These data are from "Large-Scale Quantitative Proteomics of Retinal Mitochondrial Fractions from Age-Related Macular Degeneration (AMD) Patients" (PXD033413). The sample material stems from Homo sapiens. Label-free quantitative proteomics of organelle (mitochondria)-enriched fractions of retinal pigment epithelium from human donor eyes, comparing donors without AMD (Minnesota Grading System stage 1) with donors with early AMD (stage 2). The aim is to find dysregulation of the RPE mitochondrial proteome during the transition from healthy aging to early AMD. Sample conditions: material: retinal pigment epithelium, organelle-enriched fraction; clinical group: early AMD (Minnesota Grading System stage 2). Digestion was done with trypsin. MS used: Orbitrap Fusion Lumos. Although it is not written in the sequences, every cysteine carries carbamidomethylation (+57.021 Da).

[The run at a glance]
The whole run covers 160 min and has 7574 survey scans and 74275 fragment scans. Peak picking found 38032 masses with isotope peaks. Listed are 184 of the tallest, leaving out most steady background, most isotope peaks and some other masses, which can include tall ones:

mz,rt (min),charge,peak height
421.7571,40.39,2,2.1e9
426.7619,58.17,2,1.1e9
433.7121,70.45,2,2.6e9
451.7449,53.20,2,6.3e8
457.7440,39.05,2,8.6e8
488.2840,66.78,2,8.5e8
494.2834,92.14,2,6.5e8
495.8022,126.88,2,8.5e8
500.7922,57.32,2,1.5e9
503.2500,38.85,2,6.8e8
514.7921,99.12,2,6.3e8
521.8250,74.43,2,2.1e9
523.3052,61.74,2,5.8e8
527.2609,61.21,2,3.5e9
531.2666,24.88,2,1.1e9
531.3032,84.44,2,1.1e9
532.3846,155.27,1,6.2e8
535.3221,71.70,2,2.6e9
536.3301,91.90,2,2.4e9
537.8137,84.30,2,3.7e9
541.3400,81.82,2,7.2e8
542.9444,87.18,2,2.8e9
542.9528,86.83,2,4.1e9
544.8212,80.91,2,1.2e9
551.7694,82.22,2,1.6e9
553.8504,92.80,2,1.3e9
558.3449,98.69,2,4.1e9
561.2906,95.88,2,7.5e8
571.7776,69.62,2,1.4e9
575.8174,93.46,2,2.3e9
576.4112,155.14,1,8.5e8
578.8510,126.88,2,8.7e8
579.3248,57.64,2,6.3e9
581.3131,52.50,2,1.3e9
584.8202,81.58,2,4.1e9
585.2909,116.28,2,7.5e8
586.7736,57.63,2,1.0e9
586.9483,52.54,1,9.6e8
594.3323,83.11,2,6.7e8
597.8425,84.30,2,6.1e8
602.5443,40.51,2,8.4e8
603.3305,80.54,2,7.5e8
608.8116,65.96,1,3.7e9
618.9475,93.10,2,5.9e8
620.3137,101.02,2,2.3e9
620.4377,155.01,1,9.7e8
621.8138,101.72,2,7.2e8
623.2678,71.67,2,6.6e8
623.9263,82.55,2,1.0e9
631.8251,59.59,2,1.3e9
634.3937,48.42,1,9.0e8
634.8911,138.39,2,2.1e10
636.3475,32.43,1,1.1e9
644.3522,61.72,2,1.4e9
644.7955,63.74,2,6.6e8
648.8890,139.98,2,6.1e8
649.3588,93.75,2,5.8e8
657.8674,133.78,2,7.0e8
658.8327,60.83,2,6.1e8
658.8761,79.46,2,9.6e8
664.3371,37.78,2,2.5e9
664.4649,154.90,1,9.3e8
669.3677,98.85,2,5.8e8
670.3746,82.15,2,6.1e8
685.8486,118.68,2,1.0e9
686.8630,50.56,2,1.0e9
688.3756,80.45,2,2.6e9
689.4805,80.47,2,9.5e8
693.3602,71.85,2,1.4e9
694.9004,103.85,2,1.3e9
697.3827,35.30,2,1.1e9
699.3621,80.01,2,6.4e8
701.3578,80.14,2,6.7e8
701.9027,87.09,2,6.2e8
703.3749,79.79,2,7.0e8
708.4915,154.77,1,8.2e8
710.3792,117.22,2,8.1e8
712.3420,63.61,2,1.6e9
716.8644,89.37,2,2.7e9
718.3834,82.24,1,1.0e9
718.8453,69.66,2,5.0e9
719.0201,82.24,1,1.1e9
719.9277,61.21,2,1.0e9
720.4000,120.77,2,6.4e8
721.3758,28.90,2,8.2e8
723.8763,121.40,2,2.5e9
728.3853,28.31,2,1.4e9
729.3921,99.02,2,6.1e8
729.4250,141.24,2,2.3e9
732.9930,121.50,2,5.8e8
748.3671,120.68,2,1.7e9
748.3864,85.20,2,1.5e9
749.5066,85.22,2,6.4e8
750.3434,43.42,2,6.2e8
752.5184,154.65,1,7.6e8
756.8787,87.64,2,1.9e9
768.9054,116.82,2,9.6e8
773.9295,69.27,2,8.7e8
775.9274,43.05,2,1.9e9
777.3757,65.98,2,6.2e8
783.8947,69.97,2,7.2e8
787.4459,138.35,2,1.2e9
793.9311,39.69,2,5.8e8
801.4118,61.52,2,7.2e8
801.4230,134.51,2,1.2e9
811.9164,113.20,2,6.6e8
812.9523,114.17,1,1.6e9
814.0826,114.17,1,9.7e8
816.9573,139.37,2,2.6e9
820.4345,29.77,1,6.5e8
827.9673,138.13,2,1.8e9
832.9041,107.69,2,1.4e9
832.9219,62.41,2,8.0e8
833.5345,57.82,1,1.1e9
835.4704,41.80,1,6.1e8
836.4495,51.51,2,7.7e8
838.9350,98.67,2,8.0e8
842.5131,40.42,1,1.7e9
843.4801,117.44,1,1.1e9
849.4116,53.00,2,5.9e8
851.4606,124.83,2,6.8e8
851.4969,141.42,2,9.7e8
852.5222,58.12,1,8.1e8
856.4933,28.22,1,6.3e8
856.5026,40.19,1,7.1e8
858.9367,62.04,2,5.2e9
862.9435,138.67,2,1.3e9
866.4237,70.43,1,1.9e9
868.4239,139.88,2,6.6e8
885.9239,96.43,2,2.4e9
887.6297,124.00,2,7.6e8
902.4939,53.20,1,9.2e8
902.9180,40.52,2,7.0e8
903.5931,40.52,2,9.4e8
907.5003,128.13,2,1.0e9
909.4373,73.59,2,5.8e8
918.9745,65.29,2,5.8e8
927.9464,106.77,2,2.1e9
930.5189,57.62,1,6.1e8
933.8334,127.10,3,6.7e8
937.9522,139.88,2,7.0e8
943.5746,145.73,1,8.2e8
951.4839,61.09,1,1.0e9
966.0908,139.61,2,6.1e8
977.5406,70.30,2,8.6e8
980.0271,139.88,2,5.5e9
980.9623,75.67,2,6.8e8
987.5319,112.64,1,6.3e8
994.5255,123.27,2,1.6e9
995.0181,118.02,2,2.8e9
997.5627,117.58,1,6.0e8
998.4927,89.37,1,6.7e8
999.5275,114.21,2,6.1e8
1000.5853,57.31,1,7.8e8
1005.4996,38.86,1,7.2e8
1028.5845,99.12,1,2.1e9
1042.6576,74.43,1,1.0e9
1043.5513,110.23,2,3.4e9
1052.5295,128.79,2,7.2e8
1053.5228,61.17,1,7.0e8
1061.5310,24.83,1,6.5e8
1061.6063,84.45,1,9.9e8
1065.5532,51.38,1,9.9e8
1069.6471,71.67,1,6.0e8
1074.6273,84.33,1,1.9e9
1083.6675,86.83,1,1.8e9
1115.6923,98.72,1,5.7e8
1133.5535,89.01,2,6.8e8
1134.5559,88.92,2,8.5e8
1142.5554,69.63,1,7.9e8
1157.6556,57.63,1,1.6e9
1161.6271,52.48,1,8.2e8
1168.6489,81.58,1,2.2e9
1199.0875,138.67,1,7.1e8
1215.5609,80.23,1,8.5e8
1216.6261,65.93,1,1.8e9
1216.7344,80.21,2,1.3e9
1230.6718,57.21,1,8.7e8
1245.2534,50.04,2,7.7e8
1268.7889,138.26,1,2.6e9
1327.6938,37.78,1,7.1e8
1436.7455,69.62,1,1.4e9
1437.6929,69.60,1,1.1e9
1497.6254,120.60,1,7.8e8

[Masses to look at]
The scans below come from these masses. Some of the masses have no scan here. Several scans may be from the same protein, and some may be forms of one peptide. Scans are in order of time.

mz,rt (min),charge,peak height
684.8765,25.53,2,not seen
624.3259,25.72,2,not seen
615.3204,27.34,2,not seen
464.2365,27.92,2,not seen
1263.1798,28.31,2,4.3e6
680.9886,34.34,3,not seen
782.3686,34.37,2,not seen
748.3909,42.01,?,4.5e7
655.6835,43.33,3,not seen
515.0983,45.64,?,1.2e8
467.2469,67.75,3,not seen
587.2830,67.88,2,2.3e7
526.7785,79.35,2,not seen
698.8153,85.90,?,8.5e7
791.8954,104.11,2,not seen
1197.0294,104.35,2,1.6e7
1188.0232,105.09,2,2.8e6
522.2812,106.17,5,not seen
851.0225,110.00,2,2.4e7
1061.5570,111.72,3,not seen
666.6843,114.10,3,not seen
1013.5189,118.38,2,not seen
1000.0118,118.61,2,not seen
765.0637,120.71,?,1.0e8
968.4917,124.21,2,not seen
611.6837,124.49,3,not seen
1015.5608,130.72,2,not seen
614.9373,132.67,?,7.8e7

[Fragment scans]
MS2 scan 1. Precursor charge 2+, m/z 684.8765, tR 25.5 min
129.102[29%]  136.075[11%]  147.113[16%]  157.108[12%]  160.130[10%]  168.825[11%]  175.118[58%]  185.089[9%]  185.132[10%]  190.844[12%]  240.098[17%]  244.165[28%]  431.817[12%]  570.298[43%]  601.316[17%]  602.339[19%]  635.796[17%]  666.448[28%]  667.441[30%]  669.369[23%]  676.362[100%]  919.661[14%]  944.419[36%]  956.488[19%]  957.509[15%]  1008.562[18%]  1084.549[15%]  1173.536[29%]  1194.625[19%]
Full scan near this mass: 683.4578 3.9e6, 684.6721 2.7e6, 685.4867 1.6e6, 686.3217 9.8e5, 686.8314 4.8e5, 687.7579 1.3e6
Peak annotations:
175.118 → y1
602.339 → y5
956.488 → y8
1084.549 → y9
1008.562 → b9
1194.625 → b10
157.108 → y1-H2O
676.362 → precursor-NH3²⁺
Peptide: RKQPQEAAVWR
How sure: 99%
From: Prenylcysteine oxidase 1-like (PCYOX1L, Q8NBM8)

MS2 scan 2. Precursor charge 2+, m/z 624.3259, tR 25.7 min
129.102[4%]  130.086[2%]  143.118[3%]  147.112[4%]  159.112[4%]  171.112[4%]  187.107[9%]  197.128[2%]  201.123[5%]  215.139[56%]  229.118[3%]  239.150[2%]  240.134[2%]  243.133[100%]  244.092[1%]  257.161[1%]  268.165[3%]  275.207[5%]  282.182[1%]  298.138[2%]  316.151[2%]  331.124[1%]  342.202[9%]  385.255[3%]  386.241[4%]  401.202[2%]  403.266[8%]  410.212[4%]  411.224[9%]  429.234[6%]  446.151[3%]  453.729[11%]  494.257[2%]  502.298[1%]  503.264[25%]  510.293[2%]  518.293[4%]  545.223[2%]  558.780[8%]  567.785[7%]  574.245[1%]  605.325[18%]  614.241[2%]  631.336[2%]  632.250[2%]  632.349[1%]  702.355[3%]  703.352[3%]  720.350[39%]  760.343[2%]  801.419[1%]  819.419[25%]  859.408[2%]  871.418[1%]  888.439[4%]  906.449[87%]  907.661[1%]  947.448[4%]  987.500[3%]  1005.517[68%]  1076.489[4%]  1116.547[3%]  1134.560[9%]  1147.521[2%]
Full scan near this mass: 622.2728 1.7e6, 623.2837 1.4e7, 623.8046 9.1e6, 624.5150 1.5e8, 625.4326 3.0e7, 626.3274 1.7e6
Peak annotations:
147.112 → y1
275.207 → y2
403.266 → y3
518.293 → y4
605.325 → y5
720.350 → y6
819.419 → y7
410.212 → y7²⁺
906.449 → y8
453.729 → y8²⁺
1005.517 → y9
503.264 → y9²⁺
1134.560 → y10
567.785 → y10²⁺
243.133 → b2
342.202 → b3
429.234 → b4
129.102 → y1-H2O
130.086 → y1-NH3
385.255 → y3-H2O
386.241 → y3-NH3
888.439 → y8-H2O
987.500 → y9-H2O
494.257 → y9-H2O²⁺
1116.547 → y10-H2O
558.780 → y10-H2O²⁺
411.224 → b4-H2O
510.293 → b5-H2O
215.139 → a2
159.112 → VS-CO internal
187.107 → VS internal
201.123 → EV-CO internal
229.118 → EV internal
244.092 → DQ internal
257.161 → QK internal
298.138 → EVS-H2O internal
316.151 → EVS internal
331.124 → SDQ internal
401.202 → VSVD internal
446.151 → DSDQ internal
Peptide: LEVSVDSDQKK
How sure: 99%
From: Integrin alpha-V (ITGAV, P06756)

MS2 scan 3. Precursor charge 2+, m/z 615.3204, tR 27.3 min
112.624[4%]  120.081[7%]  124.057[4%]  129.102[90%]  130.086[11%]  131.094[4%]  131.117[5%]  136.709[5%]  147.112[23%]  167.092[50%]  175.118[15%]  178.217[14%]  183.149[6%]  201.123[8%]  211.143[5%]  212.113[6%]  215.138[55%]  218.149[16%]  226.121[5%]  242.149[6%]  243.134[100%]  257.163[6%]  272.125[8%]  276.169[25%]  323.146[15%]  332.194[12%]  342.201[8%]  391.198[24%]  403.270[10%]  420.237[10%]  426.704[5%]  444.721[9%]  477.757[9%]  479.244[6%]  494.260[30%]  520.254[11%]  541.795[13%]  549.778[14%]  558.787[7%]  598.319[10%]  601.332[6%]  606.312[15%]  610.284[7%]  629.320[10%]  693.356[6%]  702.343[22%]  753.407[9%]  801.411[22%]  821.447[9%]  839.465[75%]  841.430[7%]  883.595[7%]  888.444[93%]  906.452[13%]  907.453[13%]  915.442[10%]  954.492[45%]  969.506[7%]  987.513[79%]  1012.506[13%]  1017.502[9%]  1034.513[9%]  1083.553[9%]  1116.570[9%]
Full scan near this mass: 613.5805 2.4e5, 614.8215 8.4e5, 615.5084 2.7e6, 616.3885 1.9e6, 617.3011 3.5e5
Peak annotations:
147.112 → y1
403.270 → y3
702.343 → y6
801.411 → y7
888.444 → y8
444.721 → y8²⁺
987.513 → y9
494.260 → y9²⁺
1116.570 → y10
558.787 → y10²⁺
243.134 → b2
342.201 → b3
1083.553 → b10
129.102 → y1-H2O
130.086 → y1-NH3
969.506 → y9-H2O
549.778 → y10-H2O²⁺
215.138 → a2
606.312 → precursor-H2O²⁺
257.163 → QK internal
Peptide: LEVSVD[Dehydrated]SDQKK
How sure: 40%
Alternative assignments: LEVSVDSD[Dehydrated]QKK (40%); LEVSVDS[Dehydrated]DQKK (10%)
From: Integrin alpha-V (ITGAV, P06756)

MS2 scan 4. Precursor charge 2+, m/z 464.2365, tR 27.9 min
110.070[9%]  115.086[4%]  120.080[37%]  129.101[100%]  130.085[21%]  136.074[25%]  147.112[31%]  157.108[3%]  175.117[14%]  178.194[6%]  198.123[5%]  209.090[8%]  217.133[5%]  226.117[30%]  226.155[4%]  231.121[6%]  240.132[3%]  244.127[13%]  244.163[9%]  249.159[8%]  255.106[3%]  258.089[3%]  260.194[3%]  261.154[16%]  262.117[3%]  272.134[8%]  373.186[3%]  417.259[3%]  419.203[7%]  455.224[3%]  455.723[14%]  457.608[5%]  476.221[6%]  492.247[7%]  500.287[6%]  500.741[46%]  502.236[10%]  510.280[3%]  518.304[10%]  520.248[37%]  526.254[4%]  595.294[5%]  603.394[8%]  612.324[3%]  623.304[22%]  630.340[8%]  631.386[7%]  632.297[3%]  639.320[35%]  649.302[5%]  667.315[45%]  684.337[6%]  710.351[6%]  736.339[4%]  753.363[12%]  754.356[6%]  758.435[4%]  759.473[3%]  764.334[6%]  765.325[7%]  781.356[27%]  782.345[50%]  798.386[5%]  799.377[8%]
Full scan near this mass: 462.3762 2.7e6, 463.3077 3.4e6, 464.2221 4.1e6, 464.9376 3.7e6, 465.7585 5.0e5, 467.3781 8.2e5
Peak annotations:
147.112 → y1
261.154 → y2
272.134 → b2
419.203 → b3
520.248 → b4
667.315 → b5
781.356 → b6
129.101 → y1-H2O
130.085 → y1-NH3
244.127 → y2-NH3
492.247 → y4-NH3
255.106 → b2-NH3
502.236 → b4-H2O
649.302 → b5-H2O
764.334 → b6-NH3
639.320 → a5
753.363 → a6
455.224 → precursor-H2O²⁺
455.723 → precursor-NH3²⁺
262.117 → FN internal
120.080 → F immonium
Peptide: RDFTFNK
How sure: 99%
From: Lysosomal alpha-glucosidase (GAA, P10253)
Apparently also in the isolation window: RLFTLKEEKPK (3+), giving y2 244.163, b3 417.259, b4 518.304, y5 630.340, b5 631.386, y6 758.435

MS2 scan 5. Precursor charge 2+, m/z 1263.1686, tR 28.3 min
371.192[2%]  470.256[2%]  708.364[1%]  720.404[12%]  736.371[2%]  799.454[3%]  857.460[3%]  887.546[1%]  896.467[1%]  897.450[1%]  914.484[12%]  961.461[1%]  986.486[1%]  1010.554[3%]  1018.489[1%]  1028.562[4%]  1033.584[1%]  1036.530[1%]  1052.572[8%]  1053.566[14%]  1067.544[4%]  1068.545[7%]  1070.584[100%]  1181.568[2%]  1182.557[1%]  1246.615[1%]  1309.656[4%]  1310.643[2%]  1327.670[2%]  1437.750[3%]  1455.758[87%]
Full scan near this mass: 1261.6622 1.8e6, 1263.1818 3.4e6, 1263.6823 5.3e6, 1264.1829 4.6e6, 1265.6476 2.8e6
Peak annotations: nothing assigned
Peptide: no peptide assigned

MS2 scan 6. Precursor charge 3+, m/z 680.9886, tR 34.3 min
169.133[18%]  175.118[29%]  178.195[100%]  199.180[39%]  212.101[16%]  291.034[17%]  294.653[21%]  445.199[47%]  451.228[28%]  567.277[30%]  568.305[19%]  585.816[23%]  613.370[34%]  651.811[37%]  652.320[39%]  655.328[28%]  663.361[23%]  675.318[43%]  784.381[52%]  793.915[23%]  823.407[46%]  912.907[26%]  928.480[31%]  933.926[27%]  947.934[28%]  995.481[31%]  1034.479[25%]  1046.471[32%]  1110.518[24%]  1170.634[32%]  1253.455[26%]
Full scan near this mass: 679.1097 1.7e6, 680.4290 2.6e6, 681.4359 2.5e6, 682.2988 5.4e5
Peak annotations:
823.407 → y7
995.481 → y9
1110.518 → y10
445.199 → b3
655.328 → b5
784.381 → b6
1046.471 → b8
947.934 → b16²⁺
933.926 → y16-H2O²⁺
675.318 → precursor-NH3³⁺
Peptide: RCQPIEFDATGNRDYAK
How sure: 90%
From: Integrin alpha-V (ITGAV, P06756)

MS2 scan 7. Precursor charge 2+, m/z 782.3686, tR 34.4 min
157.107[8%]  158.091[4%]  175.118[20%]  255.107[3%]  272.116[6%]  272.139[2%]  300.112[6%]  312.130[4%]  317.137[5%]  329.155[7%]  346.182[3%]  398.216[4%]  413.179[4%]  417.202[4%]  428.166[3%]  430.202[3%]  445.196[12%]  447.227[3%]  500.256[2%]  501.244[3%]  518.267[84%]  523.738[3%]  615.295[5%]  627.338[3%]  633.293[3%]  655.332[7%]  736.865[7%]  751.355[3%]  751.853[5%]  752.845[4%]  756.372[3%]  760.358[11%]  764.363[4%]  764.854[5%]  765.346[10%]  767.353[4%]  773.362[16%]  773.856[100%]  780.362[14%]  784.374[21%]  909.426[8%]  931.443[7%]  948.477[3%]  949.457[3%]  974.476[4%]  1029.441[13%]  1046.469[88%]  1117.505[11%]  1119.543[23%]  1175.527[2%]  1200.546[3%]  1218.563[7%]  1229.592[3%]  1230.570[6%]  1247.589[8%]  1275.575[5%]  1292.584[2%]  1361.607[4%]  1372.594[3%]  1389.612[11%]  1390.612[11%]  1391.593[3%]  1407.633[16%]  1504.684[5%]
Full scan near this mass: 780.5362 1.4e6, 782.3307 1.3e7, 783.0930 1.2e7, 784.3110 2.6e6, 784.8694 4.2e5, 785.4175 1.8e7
Against scan 6, the neutral mass is about 477.22 Da lighter. The peaks in common include that scan's b3, b5, b6 and b8. Shifted by that mass: that scan's y7 to 346.182 (y3 here), y9 to 518.267 (y5 here), y10 to 633.293 (y6 here).
Peak annotations:
175.118 → y1
346.182 → y3
447.227 → y4
518.267 → y5
633.293 → y6
780.362 → y7
1119.543 → y10
1247.589 → y11
1407.633 → y12
317.137 → b2
445.196 → b3
655.332 → b5
784.374 → b6
931.443 → b7
1046.469 → b8
523.738 → b8²⁺
1117.505 → b9
1218.563 → b10
1275.575 → b11
1389.612 → b12
157.107 → y1-H2O
158.091 → y1-NH3
329.155 → y3-NH3
430.202 → y4-NH3
500.256 → y5-H2O
501.244 → y5-NH3
1229.592 → y11-H2O
1230.570 → y11-NH3
1390.612 → y12-NH3
300.112 → b2-NH3
428.166 → b3-NH3
767.353 → b6-NH3
1029.441 → b8-NH3
1200.546 → b10-H2O
1372.594 → b12-NH3
417.202 → a3
627.338 → a5
773.362 → precursor-H2O²⁺
773.856 → precursor-NH3²⁺
Peptide: RCQPIEFDATGNR
How sure: 99%
From: Integrin alpha-V (ITGAV, P06756)

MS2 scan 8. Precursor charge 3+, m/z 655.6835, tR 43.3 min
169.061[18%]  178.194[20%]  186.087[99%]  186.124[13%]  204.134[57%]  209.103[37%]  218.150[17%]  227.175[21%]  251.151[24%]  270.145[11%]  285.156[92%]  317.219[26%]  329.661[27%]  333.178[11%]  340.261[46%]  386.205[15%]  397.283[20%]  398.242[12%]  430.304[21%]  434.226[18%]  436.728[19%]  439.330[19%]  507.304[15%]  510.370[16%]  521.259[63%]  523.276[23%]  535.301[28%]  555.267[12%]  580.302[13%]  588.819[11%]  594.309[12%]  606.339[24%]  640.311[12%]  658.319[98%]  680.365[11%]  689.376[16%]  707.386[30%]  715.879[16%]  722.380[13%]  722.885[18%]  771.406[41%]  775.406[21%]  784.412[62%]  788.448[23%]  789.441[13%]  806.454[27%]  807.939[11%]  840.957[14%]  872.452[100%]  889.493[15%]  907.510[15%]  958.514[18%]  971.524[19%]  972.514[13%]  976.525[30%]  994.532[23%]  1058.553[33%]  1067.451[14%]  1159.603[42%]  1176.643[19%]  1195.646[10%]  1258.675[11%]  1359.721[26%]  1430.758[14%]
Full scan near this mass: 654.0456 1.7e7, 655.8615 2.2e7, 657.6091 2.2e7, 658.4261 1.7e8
Peak annotations:
204.134 → y2
333.178 → y3
434.226 → y4
521.259 → y5
658.319 → y6
329.661 → y6²⁺
771.406 → y7
386.205 → y7²⁺
872.452 → y8
436.728 → y8²⁺
971.524 → y9
1058.553 → y10
1159.603 → y11
580.302 → y11²⁺
1258.675 → y12
1359.721 → y13
680.365 → y13²⁺
1430.758 → y14
715.879 → y14²⁺
784.412 → y15²⁺
840.957 → y16²⁺
186.087 → b2
285.156 → b3
398.242 → b4
535.301 → b5
606.339 → b6
707.386 → b7
806.454 → b8
907.510 → b9
994.532 → b10
186.124 → y2-H2O
209.103 → y4-NH3²⁺
640.311 → y6-H2O
775.406 → y15-H2O²⁺
169.061 → b2-NH3
689.376 → b7-H2O
788.448 → b8-H2O
789.441 → b8-NH3
889.493 → b9-H2O
976.525 → b10-H2O
1176.643 → b12-H2O
588.819 → b12-H2O²⁺
807.939 → b16-H2O²⁺
507.304 → a5
251.151 → IH internal
Peptide: ANVIHATVTSVTLHSTEGK
How sure: 99%
From: Prenylcysteine oxidase 1-like (PCYOX1L, Q8NBM8)

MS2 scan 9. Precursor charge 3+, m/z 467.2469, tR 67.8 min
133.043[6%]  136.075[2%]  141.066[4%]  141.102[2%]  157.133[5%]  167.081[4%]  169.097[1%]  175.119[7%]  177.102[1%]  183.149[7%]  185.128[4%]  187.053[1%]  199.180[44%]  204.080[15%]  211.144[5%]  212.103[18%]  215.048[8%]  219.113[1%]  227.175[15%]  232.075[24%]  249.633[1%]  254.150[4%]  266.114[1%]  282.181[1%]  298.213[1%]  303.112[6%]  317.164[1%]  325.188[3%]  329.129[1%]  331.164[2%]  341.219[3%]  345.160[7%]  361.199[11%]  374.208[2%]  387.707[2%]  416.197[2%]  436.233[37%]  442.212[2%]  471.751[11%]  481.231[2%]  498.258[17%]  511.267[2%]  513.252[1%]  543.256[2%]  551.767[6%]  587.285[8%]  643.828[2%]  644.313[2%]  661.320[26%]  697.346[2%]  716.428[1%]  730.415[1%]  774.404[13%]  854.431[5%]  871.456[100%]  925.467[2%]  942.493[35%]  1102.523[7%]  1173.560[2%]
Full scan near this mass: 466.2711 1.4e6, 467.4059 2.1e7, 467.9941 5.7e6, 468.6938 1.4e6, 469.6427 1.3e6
Peak annotations:
175.119 → y1
361.199 → y2
498.258 → y3
249.633 → y3²⁺
661.320 → y4
331.164 → y4²⁺
774.404 → y5
387.707 → y5²⁺
871.456 → y6
436.233 → y6²⁺
942.493 → y7
471.751 → y7²⁺
1102.523 → y8
551.767 → y8²⁺
1173.560 → y9
587.285 → y9²⁺
643.828 → y10²⁺
227.175 → b2
298.213 → b3
481.231 → y3-NH3
854.431 → y6-NH3
925.467 → y7-NH3
543.256 → y8-NH3²⁺
511.267 → b5-H2O
199.180 → a2
141.102 → AP-CO internal
157.133 → LA-CO internal
169.097 → AP internal
183.149 → PL-CO internal
185.128 → LA internal
204.080 → AC-CO internal
211.144 → PL internal
232.075 → AC internal
282.181 → APL internal
303.112 → ACA internal
329.129 → CAP internal
345.160 → LAC internal
374.208 → PLY internal
416.197 → LACA internal
442.212 → CAPL internal
697.346 → PLYHW internal
133.043 → C(cam) immonium
136.075 → Y immonium
Peptide: ILACAPLYHWR
How sure: 99%
From: Integrin alpha-V (ITGAV, P06756)

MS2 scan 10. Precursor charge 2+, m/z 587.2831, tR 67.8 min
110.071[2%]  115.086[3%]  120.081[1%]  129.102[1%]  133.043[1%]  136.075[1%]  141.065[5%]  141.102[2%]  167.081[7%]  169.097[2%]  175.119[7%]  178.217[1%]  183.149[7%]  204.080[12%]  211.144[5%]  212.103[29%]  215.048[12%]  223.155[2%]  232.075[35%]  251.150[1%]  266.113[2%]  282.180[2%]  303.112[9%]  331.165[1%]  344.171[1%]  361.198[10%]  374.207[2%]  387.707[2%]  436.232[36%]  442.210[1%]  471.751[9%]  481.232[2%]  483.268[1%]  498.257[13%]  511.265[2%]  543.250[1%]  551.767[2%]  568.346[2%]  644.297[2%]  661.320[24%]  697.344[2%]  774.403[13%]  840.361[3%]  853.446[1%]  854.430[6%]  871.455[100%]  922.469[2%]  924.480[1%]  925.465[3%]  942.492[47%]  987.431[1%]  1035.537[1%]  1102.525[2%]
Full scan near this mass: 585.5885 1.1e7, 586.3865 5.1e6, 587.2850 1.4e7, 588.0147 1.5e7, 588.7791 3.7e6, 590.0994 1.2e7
Compared with scan 9, this peptide measures about 226.17 Da lighter. The peaks in common include scan 9's y5, y5²⁺, y6, y6²⁺, y7, y7²⁺, y8 and y8²⁺.
Peak annotations:
175.119 → y1
361.198 → y2
498.257 → y3
661.320 → y4
331.165 → y4²⁺
774.403 → y5
387.707 → y5²⁺
871.455 → y6
436.232 → y6²⁺
942.492 → y7
471.751 → y7²⁺
1102.525 → y8
551.767 → y8²⁺
232.075 → b2
303.112 → b3
344.171 → y2-NH3
481.232 → y3-NH3
644.297 → y4-NH3
854.430 → y6-NH3
925.465 → y7-NH3
543.250 → y8-NH3²⁺
204.080 → a2
141.102 → AP-CO internal
169.097 → AP internal
183.149 → PL-CO internal
211.144 → PL internal
282.180 → APL internal
374.207 → PLY internal
442.210 → CAPL internal
511.265 → PLYH internal
697.344 → PLYHW internal
110.071 → H immonium
133.043 → C(cam) immonium
136.075 → Y immonium
Peptide: ACAPLYHWR
How sure: 99%
From: Integrin alpha-V (ITGAV, P06756) (or a close relative)

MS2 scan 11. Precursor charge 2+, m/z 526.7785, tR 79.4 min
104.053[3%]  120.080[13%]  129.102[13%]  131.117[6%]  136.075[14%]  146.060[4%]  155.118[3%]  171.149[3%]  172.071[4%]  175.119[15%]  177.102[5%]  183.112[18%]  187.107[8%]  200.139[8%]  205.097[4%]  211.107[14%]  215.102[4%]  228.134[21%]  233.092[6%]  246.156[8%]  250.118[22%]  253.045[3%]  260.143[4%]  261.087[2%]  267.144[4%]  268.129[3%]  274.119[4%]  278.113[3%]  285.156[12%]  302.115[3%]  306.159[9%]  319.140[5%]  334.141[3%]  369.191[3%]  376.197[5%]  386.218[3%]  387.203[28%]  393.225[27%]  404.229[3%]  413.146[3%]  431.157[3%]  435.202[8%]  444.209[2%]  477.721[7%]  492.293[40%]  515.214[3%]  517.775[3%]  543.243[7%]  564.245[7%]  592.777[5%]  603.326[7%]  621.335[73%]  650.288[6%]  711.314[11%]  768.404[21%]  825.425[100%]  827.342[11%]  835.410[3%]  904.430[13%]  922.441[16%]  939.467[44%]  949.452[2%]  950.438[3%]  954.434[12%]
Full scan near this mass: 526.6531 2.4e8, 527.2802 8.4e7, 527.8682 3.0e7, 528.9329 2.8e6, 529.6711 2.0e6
Peak annotations:
175.119 → y1
246.156 → y2
393.225 → y3
492.293 → y4
621.335 → y5
768.404 → y6
825.425 → y7
939.467 → y8
228.134 → b2
285.156 → b3
376.197 → y3-NH3
603.326 → y5-H2O
922.441 → y8-NH3
211.107 → b2-NH3
267.144 → b3-H2O
268.129 → b3-NH3
200.139 → a2
517.775 → precursor-H2O²⁺
172.071 → NG internal
177.102 → GF-CO internal
205.097 → GF internal
319.140 → NGF internal
334.141 → GFE internal
120.080 → F immonium
Peptide: LNGFEVFAR
How sure: 99%
From: Integrin alpha-V (ITGAV, P06756)

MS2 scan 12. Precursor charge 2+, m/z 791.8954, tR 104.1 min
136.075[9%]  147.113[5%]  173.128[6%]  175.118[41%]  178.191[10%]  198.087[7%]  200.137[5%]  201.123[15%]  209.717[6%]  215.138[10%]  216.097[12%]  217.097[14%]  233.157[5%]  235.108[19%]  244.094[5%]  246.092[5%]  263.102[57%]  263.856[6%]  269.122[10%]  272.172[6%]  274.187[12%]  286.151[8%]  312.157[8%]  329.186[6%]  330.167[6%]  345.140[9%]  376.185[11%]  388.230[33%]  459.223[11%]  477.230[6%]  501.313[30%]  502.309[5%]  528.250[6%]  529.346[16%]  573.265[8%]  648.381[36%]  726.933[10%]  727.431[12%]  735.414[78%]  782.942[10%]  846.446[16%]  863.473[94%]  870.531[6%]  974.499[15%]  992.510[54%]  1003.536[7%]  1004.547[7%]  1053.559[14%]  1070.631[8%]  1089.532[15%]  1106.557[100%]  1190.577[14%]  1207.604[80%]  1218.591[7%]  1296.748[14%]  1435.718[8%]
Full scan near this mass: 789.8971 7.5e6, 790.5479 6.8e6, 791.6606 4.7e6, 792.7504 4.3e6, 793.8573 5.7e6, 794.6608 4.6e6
Peak annotations:
175.118 → y1
274.187 → y2
388.230 → y3
501.313 → y4
648.381 → y5
735.414 → y6
863.473 → y7
992.510 → y8
1106.557 → y9
1207.604 → y10
1435.718 → y12
263.102 → b2
376.185 → b3
477.230 → b4
846.446 → y7-NH3
974.499 → y8-H2O
1089.532 → y9-NH3
1190.577 → y10-NH3
459.223 → b4-H2O
573.265 → b5-H2O
235.108 → a2
198.087 → TN-H2O internal
215.138 → LT internal
216.097 → TN internal
244.094 → NE internal
312.157 → DLT-H2O internal
330.167 → DLT internal
345.140 → TNE internal
Peptide: FDLTNEQSFLNVR
How sure: 99%
From: Ras-related protein Rab-27A (RAB27A, P51159)

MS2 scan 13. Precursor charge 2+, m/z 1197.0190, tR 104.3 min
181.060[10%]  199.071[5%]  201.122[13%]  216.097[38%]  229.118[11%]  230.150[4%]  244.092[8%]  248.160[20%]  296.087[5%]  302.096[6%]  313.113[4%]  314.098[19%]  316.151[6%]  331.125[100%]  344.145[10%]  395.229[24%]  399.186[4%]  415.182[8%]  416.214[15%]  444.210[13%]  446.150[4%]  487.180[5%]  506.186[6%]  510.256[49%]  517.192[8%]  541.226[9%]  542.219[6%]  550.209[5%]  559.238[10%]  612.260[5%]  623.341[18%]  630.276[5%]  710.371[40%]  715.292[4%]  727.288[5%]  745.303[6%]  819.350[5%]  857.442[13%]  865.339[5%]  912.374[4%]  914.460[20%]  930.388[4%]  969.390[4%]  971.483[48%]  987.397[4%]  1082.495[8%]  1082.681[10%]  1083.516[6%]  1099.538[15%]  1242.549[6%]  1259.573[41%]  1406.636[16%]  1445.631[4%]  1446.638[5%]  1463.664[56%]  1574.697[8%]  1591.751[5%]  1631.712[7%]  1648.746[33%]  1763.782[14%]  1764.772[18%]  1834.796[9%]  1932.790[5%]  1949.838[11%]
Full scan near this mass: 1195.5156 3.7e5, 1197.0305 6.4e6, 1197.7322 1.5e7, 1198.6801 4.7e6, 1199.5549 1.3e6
Peak annotations:
248.160 → y2
395.229 → y3
510.256 → y4
623.341 → y5
710.371 → y6
857.442 → y7
914.460 → y8
971.483 → y9
1099.538 → y10
1259.573 → y11
1406.636 → y12
1463.664 → y13
1648.746 → y15
1763.782 → y16
1834.796 → y17
1949.838 → y18
216.097 → b2
331.125 → b3
444.210 → b4
559.238 → b5
630.276 → b6
745.303 → b7
930.388 → b9
987.397 → b10
230.150 → y2-H2O
1242.549 → y11-NH3
1445.631 → y13-H2O
1446.638 → y13-NH3
1574.697 → y14-NH3
1631.712 → y15-NH3
1932.790 → y18-NH3
199.071 → b2-NH3
313.113 → b3-H2O
314.098 → b3-NH3
541.226 → b5-H2O
612.260 → b6-H2O
727.288 → b7-H2O
912.374 → b9-H2O
969.390 → b10-H2O
416.214 → a4
201.122 → SI internal
229.118 → DI internal
244.092 → QD internal
302.096 → DAD internal
316.151 → SID internal
344.145 → DID internal
415.182 → DIDA internal
1764.772 → y16+i
Peptide: SQDIDADGQGFCQGGFSIDFTK
How sure: 99%
From: Integrin alpha-V (ITGAV, P06756)

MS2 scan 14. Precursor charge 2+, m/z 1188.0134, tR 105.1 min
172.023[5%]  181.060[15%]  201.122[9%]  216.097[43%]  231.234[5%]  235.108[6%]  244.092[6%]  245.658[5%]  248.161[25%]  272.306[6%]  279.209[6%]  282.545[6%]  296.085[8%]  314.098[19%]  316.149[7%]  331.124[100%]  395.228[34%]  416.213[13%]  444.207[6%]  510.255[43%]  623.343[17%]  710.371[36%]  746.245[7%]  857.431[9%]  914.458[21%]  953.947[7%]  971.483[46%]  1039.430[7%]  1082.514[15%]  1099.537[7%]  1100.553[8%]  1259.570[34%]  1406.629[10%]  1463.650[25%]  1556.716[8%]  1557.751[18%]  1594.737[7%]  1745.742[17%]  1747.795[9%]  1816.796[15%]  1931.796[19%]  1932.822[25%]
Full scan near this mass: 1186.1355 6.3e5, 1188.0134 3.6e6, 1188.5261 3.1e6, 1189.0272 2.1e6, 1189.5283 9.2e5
Against scan 13, the neutral mass is about 18.01 Da lighter. The peaks in common include scan 13's y6, y7, y8, y9, y10, y11, y12 and y13. Shifted by that mass: scan 13's y16 to 1745.742, y17 to 1816.796, y18 to 1931.796.
Peak annotations:
248.161 → y2
395.228 → y3
510.255 → y4
623.343 → y5
710.371 → y6
857.431 → y7
914.458 → y8
971.483 → y9
1099.537 → y10
1259.570 → y11
1406.629 → y12
1463.650 → y13
1745.742 → y16
1816.796 → y17
1931.796 → y18
216.097 → b2
331.124 → b3
444.207 → b4
1082.514 → y10-NH3
314.098 → b3-NH3
416.213 → a4
201.122 → SI internal
235.108 → FS internal
244.092 → QD internal
316.149 → SID internal
Peptide: SQDIDAD[Dehydrated]GQGFCQGGFSIDFTK
How sure: 85%
Alternative assignments: another sequence or form (15%)
From: Integrin alpha-V (ITGAV, P06756)

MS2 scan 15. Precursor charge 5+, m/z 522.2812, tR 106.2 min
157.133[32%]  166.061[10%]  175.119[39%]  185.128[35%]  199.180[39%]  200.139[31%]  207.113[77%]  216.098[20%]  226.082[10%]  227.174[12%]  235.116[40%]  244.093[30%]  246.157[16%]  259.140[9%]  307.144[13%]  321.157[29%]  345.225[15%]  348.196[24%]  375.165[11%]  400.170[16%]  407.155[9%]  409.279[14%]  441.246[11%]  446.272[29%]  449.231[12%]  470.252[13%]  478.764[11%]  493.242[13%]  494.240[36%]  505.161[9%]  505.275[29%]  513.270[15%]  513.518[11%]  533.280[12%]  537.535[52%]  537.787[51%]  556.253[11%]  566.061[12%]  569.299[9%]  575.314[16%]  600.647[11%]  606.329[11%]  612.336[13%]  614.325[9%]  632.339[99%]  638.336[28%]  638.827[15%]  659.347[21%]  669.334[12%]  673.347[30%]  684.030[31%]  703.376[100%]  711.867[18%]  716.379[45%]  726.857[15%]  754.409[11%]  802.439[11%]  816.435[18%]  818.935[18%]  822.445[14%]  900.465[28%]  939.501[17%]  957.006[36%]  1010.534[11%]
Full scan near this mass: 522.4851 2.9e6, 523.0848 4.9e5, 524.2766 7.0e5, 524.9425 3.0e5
Peak annotations:
175.119 → y1
246.157 → y2
345.225 → y3
446.272 → y4
575.314 → y5
632.339 → y6
703.376 → y7
802.439 → y8
939.501 → y9
470.252 → y9²⁺
1010.534 → y10
638.336 → y12²⁺
711.867 → y13²⁺
818.935 → y15²⁺
900.465 → y16²⁺
600.647 → y16³⁺
957.006 → y17²⁺
684.030 → y18³⁺
716.379 → y19³⁺
348.196 → b3
659.347 → b17³⁺
614.325 → y6-H2O
207.113 → a2
157.133 → AL-CO internal
185.128 → AL internal
199.180 → LL-CO internal
227.174 → LL internal
Peptide: YALLPHLYTLFHQAHVAGETVAR
How sure: 99%
From: Lysosomal alpha-glucosidase (GAA, P10253)

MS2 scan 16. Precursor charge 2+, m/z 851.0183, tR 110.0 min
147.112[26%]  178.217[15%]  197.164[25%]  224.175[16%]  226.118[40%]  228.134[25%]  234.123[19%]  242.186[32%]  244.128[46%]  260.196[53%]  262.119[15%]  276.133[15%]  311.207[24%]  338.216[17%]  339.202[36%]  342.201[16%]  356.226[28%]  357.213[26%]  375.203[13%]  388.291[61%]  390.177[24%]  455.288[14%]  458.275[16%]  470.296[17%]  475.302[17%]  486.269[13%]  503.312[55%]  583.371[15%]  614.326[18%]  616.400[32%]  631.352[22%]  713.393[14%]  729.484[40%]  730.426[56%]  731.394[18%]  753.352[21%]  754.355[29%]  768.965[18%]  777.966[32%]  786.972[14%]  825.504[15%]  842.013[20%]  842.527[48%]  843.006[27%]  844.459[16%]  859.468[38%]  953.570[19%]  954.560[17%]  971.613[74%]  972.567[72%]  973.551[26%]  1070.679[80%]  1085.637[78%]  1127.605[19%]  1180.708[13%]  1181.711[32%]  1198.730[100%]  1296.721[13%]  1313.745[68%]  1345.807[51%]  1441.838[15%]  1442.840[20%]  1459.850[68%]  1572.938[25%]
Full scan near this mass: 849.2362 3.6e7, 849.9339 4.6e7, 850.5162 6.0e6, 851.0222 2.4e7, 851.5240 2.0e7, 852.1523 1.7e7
Peak annotations:
147.112 → y1
260.196 → y2
388.291 → y3
503.312 → y4
616.400 → y5
729.484 → y6
971.613 → y8
1070.679 → y9
1345.807 → y11
1459.850 → y12
1572.938 → y13
786.972 → y13²⁺
242.186 → b2
356.226 → b3
631.352 → b5
730.426 → b6
859.468 → b7
1085.637 → b9
1198.730 → b10
1313.745 → b11
1441.838 → b12
777.966 → b13²⁺
1442.840 → y12-NH3
224.175 → b2-H2O
338.216 → b3-H2O
339.202 → b3-NH3
486.269 → b4-NH3
614.326 → b5-NH3
713.393 → b6-NH3
1180.708 → b10-H2O
1296.721 → b11-NH3
768.965 → b13-H2O²⁺
842.013 → precursor-H2O²⁺
228.134 → LN internal
234.123 → NF-CO internal
244.128 → DK internal
262.119 → NF internal
276.133 → FQ internal
342.201 → VEL internal
357.213 → LDK internal
375.203 → LNF internal
390.177 → NFQ internal
455.288 → VELL internal
470.296 → LLDK internal
Peptide: KLNFQVELLLDKLK
How sure: 99%
From: Integrin alpha-V (ITGAV, P06756)

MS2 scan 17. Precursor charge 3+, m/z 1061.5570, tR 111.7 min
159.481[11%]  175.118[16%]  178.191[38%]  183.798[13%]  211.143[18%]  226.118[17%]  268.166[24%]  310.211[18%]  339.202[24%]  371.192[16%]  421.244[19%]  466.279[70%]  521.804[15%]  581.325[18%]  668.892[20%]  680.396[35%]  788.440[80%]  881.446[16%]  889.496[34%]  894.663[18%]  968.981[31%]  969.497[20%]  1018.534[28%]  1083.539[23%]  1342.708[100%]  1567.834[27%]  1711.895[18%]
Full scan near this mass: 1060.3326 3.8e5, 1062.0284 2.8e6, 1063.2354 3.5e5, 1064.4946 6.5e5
Peak annotations:
175.118 → y1
466.279 → y4
788.440 → y7
889.496 → y8
1018.534 → y9
1342.708 → y12
1567.834 → y14
1711.895 → y16
968.981 → y18²⁺
371.192 → b3
581.325 → b5
680.396 → b6
211.143 → PL internal
226.118 → PQ internal
268.166 → PVA internal
310.211 → PLV internal
339.202 → PVAA internal
Peptide: LQEPLVPVAAPMPQSGPQPNLETPPQPPPR
How sure: 90%
From: Synaptojanin-1 (SYNJ1, O43426)

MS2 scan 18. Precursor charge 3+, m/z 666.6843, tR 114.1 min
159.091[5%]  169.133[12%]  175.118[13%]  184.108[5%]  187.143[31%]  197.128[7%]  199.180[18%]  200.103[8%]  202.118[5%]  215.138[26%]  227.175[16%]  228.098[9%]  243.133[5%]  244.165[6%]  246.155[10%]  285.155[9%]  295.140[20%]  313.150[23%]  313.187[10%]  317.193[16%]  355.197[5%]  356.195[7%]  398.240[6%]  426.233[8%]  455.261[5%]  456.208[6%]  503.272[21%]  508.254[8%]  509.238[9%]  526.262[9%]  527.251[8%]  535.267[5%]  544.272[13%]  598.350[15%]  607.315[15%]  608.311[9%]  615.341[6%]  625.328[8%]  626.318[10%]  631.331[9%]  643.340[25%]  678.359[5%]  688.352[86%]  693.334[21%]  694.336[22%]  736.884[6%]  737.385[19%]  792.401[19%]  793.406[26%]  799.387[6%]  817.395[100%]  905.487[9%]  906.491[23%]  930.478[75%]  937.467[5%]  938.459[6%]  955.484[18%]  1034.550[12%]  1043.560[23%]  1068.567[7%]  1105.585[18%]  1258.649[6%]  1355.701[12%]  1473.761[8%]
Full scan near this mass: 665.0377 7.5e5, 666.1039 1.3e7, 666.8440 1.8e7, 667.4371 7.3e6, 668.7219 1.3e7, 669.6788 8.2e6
Peak annotations:
175.118 → y1
246.155 → y2
317.193 → y3
503.272 → y4
631.331 → y5
688.352 → y6
817.395 → y7
930.478 → y8
1043.560 → y9
1258.649 → y11
1355.701 → y12
678.359 → y12²⁺
905.487 → y17²⁺
544.272 → b6
643.340 → b7
955.484 → b10
1068.567 → b11
799.387 → y7-H2O
228.098 → b3-H2O
456.208 → b5-NH3
526.262 → b6-H2O
527.251 → b6-NH3
625.328 → b7-H2O
626.318 → b7-NH3
937.467 → b10-H2O
938.459 → b10-NH3
615.341 → a7
169.133 → VP-CO internal
197.128 → VP internal
199.180 → IL-CO internal
215.138 → LE-CO internal
227.175 → IL internal
243.133 → LE internal
285.155 → GLN internal
295.140 → PSQ-H2O internal
313.150 → PSQ internal
355.197 → AVPS internal
356.195 → GLNA internal
398.240 → LNAV internal
426.233 → PSQI internal
159.091 → W immonium
Peptide: STGLNAVPSQILEGQWAAR
How sure: 99%
From: Integrin alpha-V (ITGAV, P06756)

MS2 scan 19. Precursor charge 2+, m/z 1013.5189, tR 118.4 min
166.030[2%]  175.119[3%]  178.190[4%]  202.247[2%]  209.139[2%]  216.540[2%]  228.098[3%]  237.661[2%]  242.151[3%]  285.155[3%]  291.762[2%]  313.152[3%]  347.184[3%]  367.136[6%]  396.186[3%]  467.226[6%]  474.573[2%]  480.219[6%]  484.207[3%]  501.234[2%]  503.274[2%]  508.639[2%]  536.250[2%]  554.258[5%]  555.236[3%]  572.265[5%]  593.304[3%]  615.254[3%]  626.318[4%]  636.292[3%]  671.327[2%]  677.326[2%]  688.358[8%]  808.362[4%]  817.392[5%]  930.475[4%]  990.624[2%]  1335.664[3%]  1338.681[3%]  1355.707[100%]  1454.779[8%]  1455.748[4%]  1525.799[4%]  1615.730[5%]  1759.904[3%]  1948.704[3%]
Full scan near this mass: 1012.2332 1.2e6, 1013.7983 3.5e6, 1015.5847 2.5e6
Peak annotations:
175.119 → y1
503.274 → y4
688.358 → y6
817.392 → y7
930.475 → y8
1355.707 → y12
1454.779 → y13
1525.799 → y14
501.234 → b5
572.265 → b6
671.327 → b7
1338.681 → b13
484.207 → b5-NH3
554.258 → b6-H2O
555.236 → b6-NH3
242.151 → QI internal
285.155 → GLN internal
313.152 → PSQ internal
Peptide: S[Formyl]TGLNAVPSQILEGQWAAR
How sure: 15%
Alternative assignments: ST[Formyl]GLNAVPSQILEGQWAAR (5%); [Formyl]-STGLNAVPSQILEGQWAAR (5%); another sequence or form (75%)
From: Integrin alpha-V (ITGAV, P06756), if the peptide is right

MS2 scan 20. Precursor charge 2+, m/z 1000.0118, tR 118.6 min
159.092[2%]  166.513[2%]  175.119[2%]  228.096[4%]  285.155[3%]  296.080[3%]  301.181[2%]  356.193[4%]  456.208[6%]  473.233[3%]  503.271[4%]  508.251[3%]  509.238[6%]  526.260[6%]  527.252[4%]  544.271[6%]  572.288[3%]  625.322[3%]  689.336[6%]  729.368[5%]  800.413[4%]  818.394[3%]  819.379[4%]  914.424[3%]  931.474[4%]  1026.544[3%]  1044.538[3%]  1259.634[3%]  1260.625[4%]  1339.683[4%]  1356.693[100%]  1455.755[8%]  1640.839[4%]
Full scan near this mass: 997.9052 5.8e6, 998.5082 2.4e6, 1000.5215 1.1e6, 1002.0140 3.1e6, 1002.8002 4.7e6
Compared with scan 18, this peptide measures about 0.98 Da heavier. The peaks in common include scan 18's b6, y1 and y4. Moved by the same mass: that scan's y6 to 689.336, y9 to 1044.538, y11 to 1259.634, y12 to 1356.693.
Peak annotations:
175.119 → y1
503.271 → y4
689.336 → y6
1044.538 → y9
1259.634 → y11
1356.693 → y12
1455.755 → y13
1640.839 → y15
473.233 → b5
544.271 → b6
914.424 → y8-NH3
1026.544 → y9-H2O
228.096 → b3-H2O
456.208 → b5-NH3
526.260 → b6-H2O
527.252 → b6-NH3
625.322 → b7-H2O
285.155 → GLN internal
356.193 → GLNA internal
159.092 → W immonium
Peptide: STGLNAVPSQILEGQ[Deamidated]WAAR
How sure: 98%
From: Integrin alpha-V (ITGAV, P06756)

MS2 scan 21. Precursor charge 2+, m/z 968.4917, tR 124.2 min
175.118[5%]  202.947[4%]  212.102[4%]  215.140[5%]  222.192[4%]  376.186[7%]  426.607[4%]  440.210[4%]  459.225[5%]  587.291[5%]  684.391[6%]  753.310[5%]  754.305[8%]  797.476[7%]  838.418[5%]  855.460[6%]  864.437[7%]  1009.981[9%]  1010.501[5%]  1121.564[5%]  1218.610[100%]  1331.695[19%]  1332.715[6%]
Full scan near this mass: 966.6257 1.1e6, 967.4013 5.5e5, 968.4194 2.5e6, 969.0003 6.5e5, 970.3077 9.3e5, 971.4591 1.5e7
Peak annotations:
175.118 → y1
1121.564 → y11
1218.610 → y12
1331.695 → y13
376.186 → b3
459.225 → b4-H2O
215.140 → LT internal
Peptide: FDLTQIPAGEAVTAAEFR
How sure: 90%
From: Bone morphogenetic protein 8A (BMP8A, Q7Z5Y6) (or a close relative)

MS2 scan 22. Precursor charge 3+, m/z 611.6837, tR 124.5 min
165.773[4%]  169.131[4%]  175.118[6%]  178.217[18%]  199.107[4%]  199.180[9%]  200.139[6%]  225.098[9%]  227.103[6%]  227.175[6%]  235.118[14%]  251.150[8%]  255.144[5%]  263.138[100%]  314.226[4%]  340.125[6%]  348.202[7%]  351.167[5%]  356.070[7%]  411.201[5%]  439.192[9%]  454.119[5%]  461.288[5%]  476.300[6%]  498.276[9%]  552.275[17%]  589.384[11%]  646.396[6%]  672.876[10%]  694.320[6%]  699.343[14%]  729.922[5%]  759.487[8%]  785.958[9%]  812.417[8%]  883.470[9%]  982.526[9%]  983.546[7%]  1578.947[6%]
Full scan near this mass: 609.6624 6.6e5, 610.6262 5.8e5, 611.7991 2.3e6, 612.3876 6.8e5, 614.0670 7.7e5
Peak annotations:
263.138 → y2
225.098 → b2
340.125 → b3
439.192 → b4
552.275 → b5
699.343 → b6
883.470 → b8
982.526 → b9
672.876 → b12²⁺
785.958 → b14²⁺
199.180 → II-CO internal
227.175 → II internal
235.118 → PH internal
251.150 → HI internal
348.202 → PHI internal
461.288 → PHII internal
Peptide: HSDVLFLAVKPHIIPF
How sure: 99%
From: Pyrroline-5-carboxylate reductase 2 (PYCR2, Q96C36) (or a close relative)

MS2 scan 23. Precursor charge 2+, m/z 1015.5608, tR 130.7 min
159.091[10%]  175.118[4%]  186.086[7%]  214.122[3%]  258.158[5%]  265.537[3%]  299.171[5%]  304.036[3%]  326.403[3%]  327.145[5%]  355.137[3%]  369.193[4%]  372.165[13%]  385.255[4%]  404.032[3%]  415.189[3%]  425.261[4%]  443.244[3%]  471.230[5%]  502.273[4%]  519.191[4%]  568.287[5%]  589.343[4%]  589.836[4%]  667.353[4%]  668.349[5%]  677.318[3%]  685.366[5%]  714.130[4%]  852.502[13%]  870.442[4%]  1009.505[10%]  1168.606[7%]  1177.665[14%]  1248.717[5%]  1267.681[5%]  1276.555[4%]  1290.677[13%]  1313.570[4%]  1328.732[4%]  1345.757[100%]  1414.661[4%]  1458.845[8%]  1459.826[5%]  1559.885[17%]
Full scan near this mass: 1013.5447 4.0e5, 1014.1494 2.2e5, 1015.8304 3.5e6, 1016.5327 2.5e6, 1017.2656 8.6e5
Peak annotations:
175.118 → y1
425.261 → y3
852.502 → y7
1177.665 → y10
589.343 → y10²⁺
1345.757 → y12
1458.845 → y13
1559.885 → y14
186.086 → b2
372.165 → b3
471.230 → b4
685.366 → b6
1328.732 → y12-NH3
355.137 → b3-NH3
667.353 → b6-H2O
159.091 → W immonium
Peptide: GQWVTLPAPLDTINVHLR
How sure: 99%
From: Lysosomal alpha-glucosidase (GAA, P10253)

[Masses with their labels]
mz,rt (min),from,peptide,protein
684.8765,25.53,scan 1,RKQPQEAAVWR,PCYOX1L
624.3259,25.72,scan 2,LEVSVDSDQKK,ITGAV
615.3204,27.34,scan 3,LEVSVD[Dehydrated]SDQKK (site uncertain),ITGAV
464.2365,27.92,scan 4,RDFTFNK,GAA
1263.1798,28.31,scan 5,not assigned,-
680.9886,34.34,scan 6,RCQPIEFDATGNRDYAK,ITGAV
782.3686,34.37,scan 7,RCQPIEFDATGNR,ITGAV
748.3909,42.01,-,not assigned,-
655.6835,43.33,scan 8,ANVIHATVTSVTLHSTEGK,PCYOX1L
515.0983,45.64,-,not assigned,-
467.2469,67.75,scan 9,ILACAPLYHWR,ITGAV
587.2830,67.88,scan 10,ACAPLYHWR,ITGAV (or a close relative)
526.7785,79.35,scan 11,LNGFEVFAR,ITGAV
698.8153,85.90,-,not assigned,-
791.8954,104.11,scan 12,FDLTNEQSFLNVR,RAB27A
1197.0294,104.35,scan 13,SQDIDADGQGFCQGGFSIDFTK,ITGAV
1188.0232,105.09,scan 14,SQDIDAD[Dehydrated]GQGFCQGGFSIDFTK,ITGAV
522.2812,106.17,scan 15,YALLPHLYTLFHQAHVAGETVAR,GAA
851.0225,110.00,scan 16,KLNFQVELLLDKLK,ITGAV
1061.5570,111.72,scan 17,LQEPLVPVAAPMPQSGPQPNLETPPQPPPR,SYNJ1
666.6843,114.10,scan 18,STGLNAVPSQILEGQWAAR,ITGAV
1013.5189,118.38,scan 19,S[Formyl]TGLNAVPSQILEGQWAAR (only a guess),"ITGAV, if the peptide is right"
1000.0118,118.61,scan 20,STGLNAVPSQILEGQ[Deamidated]WAAR,ITGAV
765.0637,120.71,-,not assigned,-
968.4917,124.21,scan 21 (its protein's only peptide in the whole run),FDLTQIPAGEAVTAAEFR,BMP8A (or a close relative) (rests on one peptide)
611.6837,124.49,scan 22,HSDVLFLAVKPHIIPF,PYCR2 (or a close relative)
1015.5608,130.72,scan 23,GQWVTLPAPLDTINVHLR,GAA
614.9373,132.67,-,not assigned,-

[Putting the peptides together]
- Scans 1 and 8: 2 peptides of Prenylcysteine oxidase 1-like (PCYOX1L, Q8NBM8). These scans cover residues 259-277 and 385-395 of its 494 residues.
- Scans 2, 3, 6, 7, 9, 10, 11, 13, 14, 16, 18 and 20: 9 peptides of Integrin alpha-V (ITGAV, P06756). These scans cover residues 96-112, 135-145, 174-195, 361-369, 410-428, 520-533 and 636-646 of its 1048 residues. 1 of the peptides could also come from a close relative. Scan 19 may belong here too.
- Scans 4, 15 and 23: 3 peptides of Lysosomal alpha-glucosidase (GAA, P10253). These scans cover residues 412-418, 703-725 and 802-819 of its 952 residues.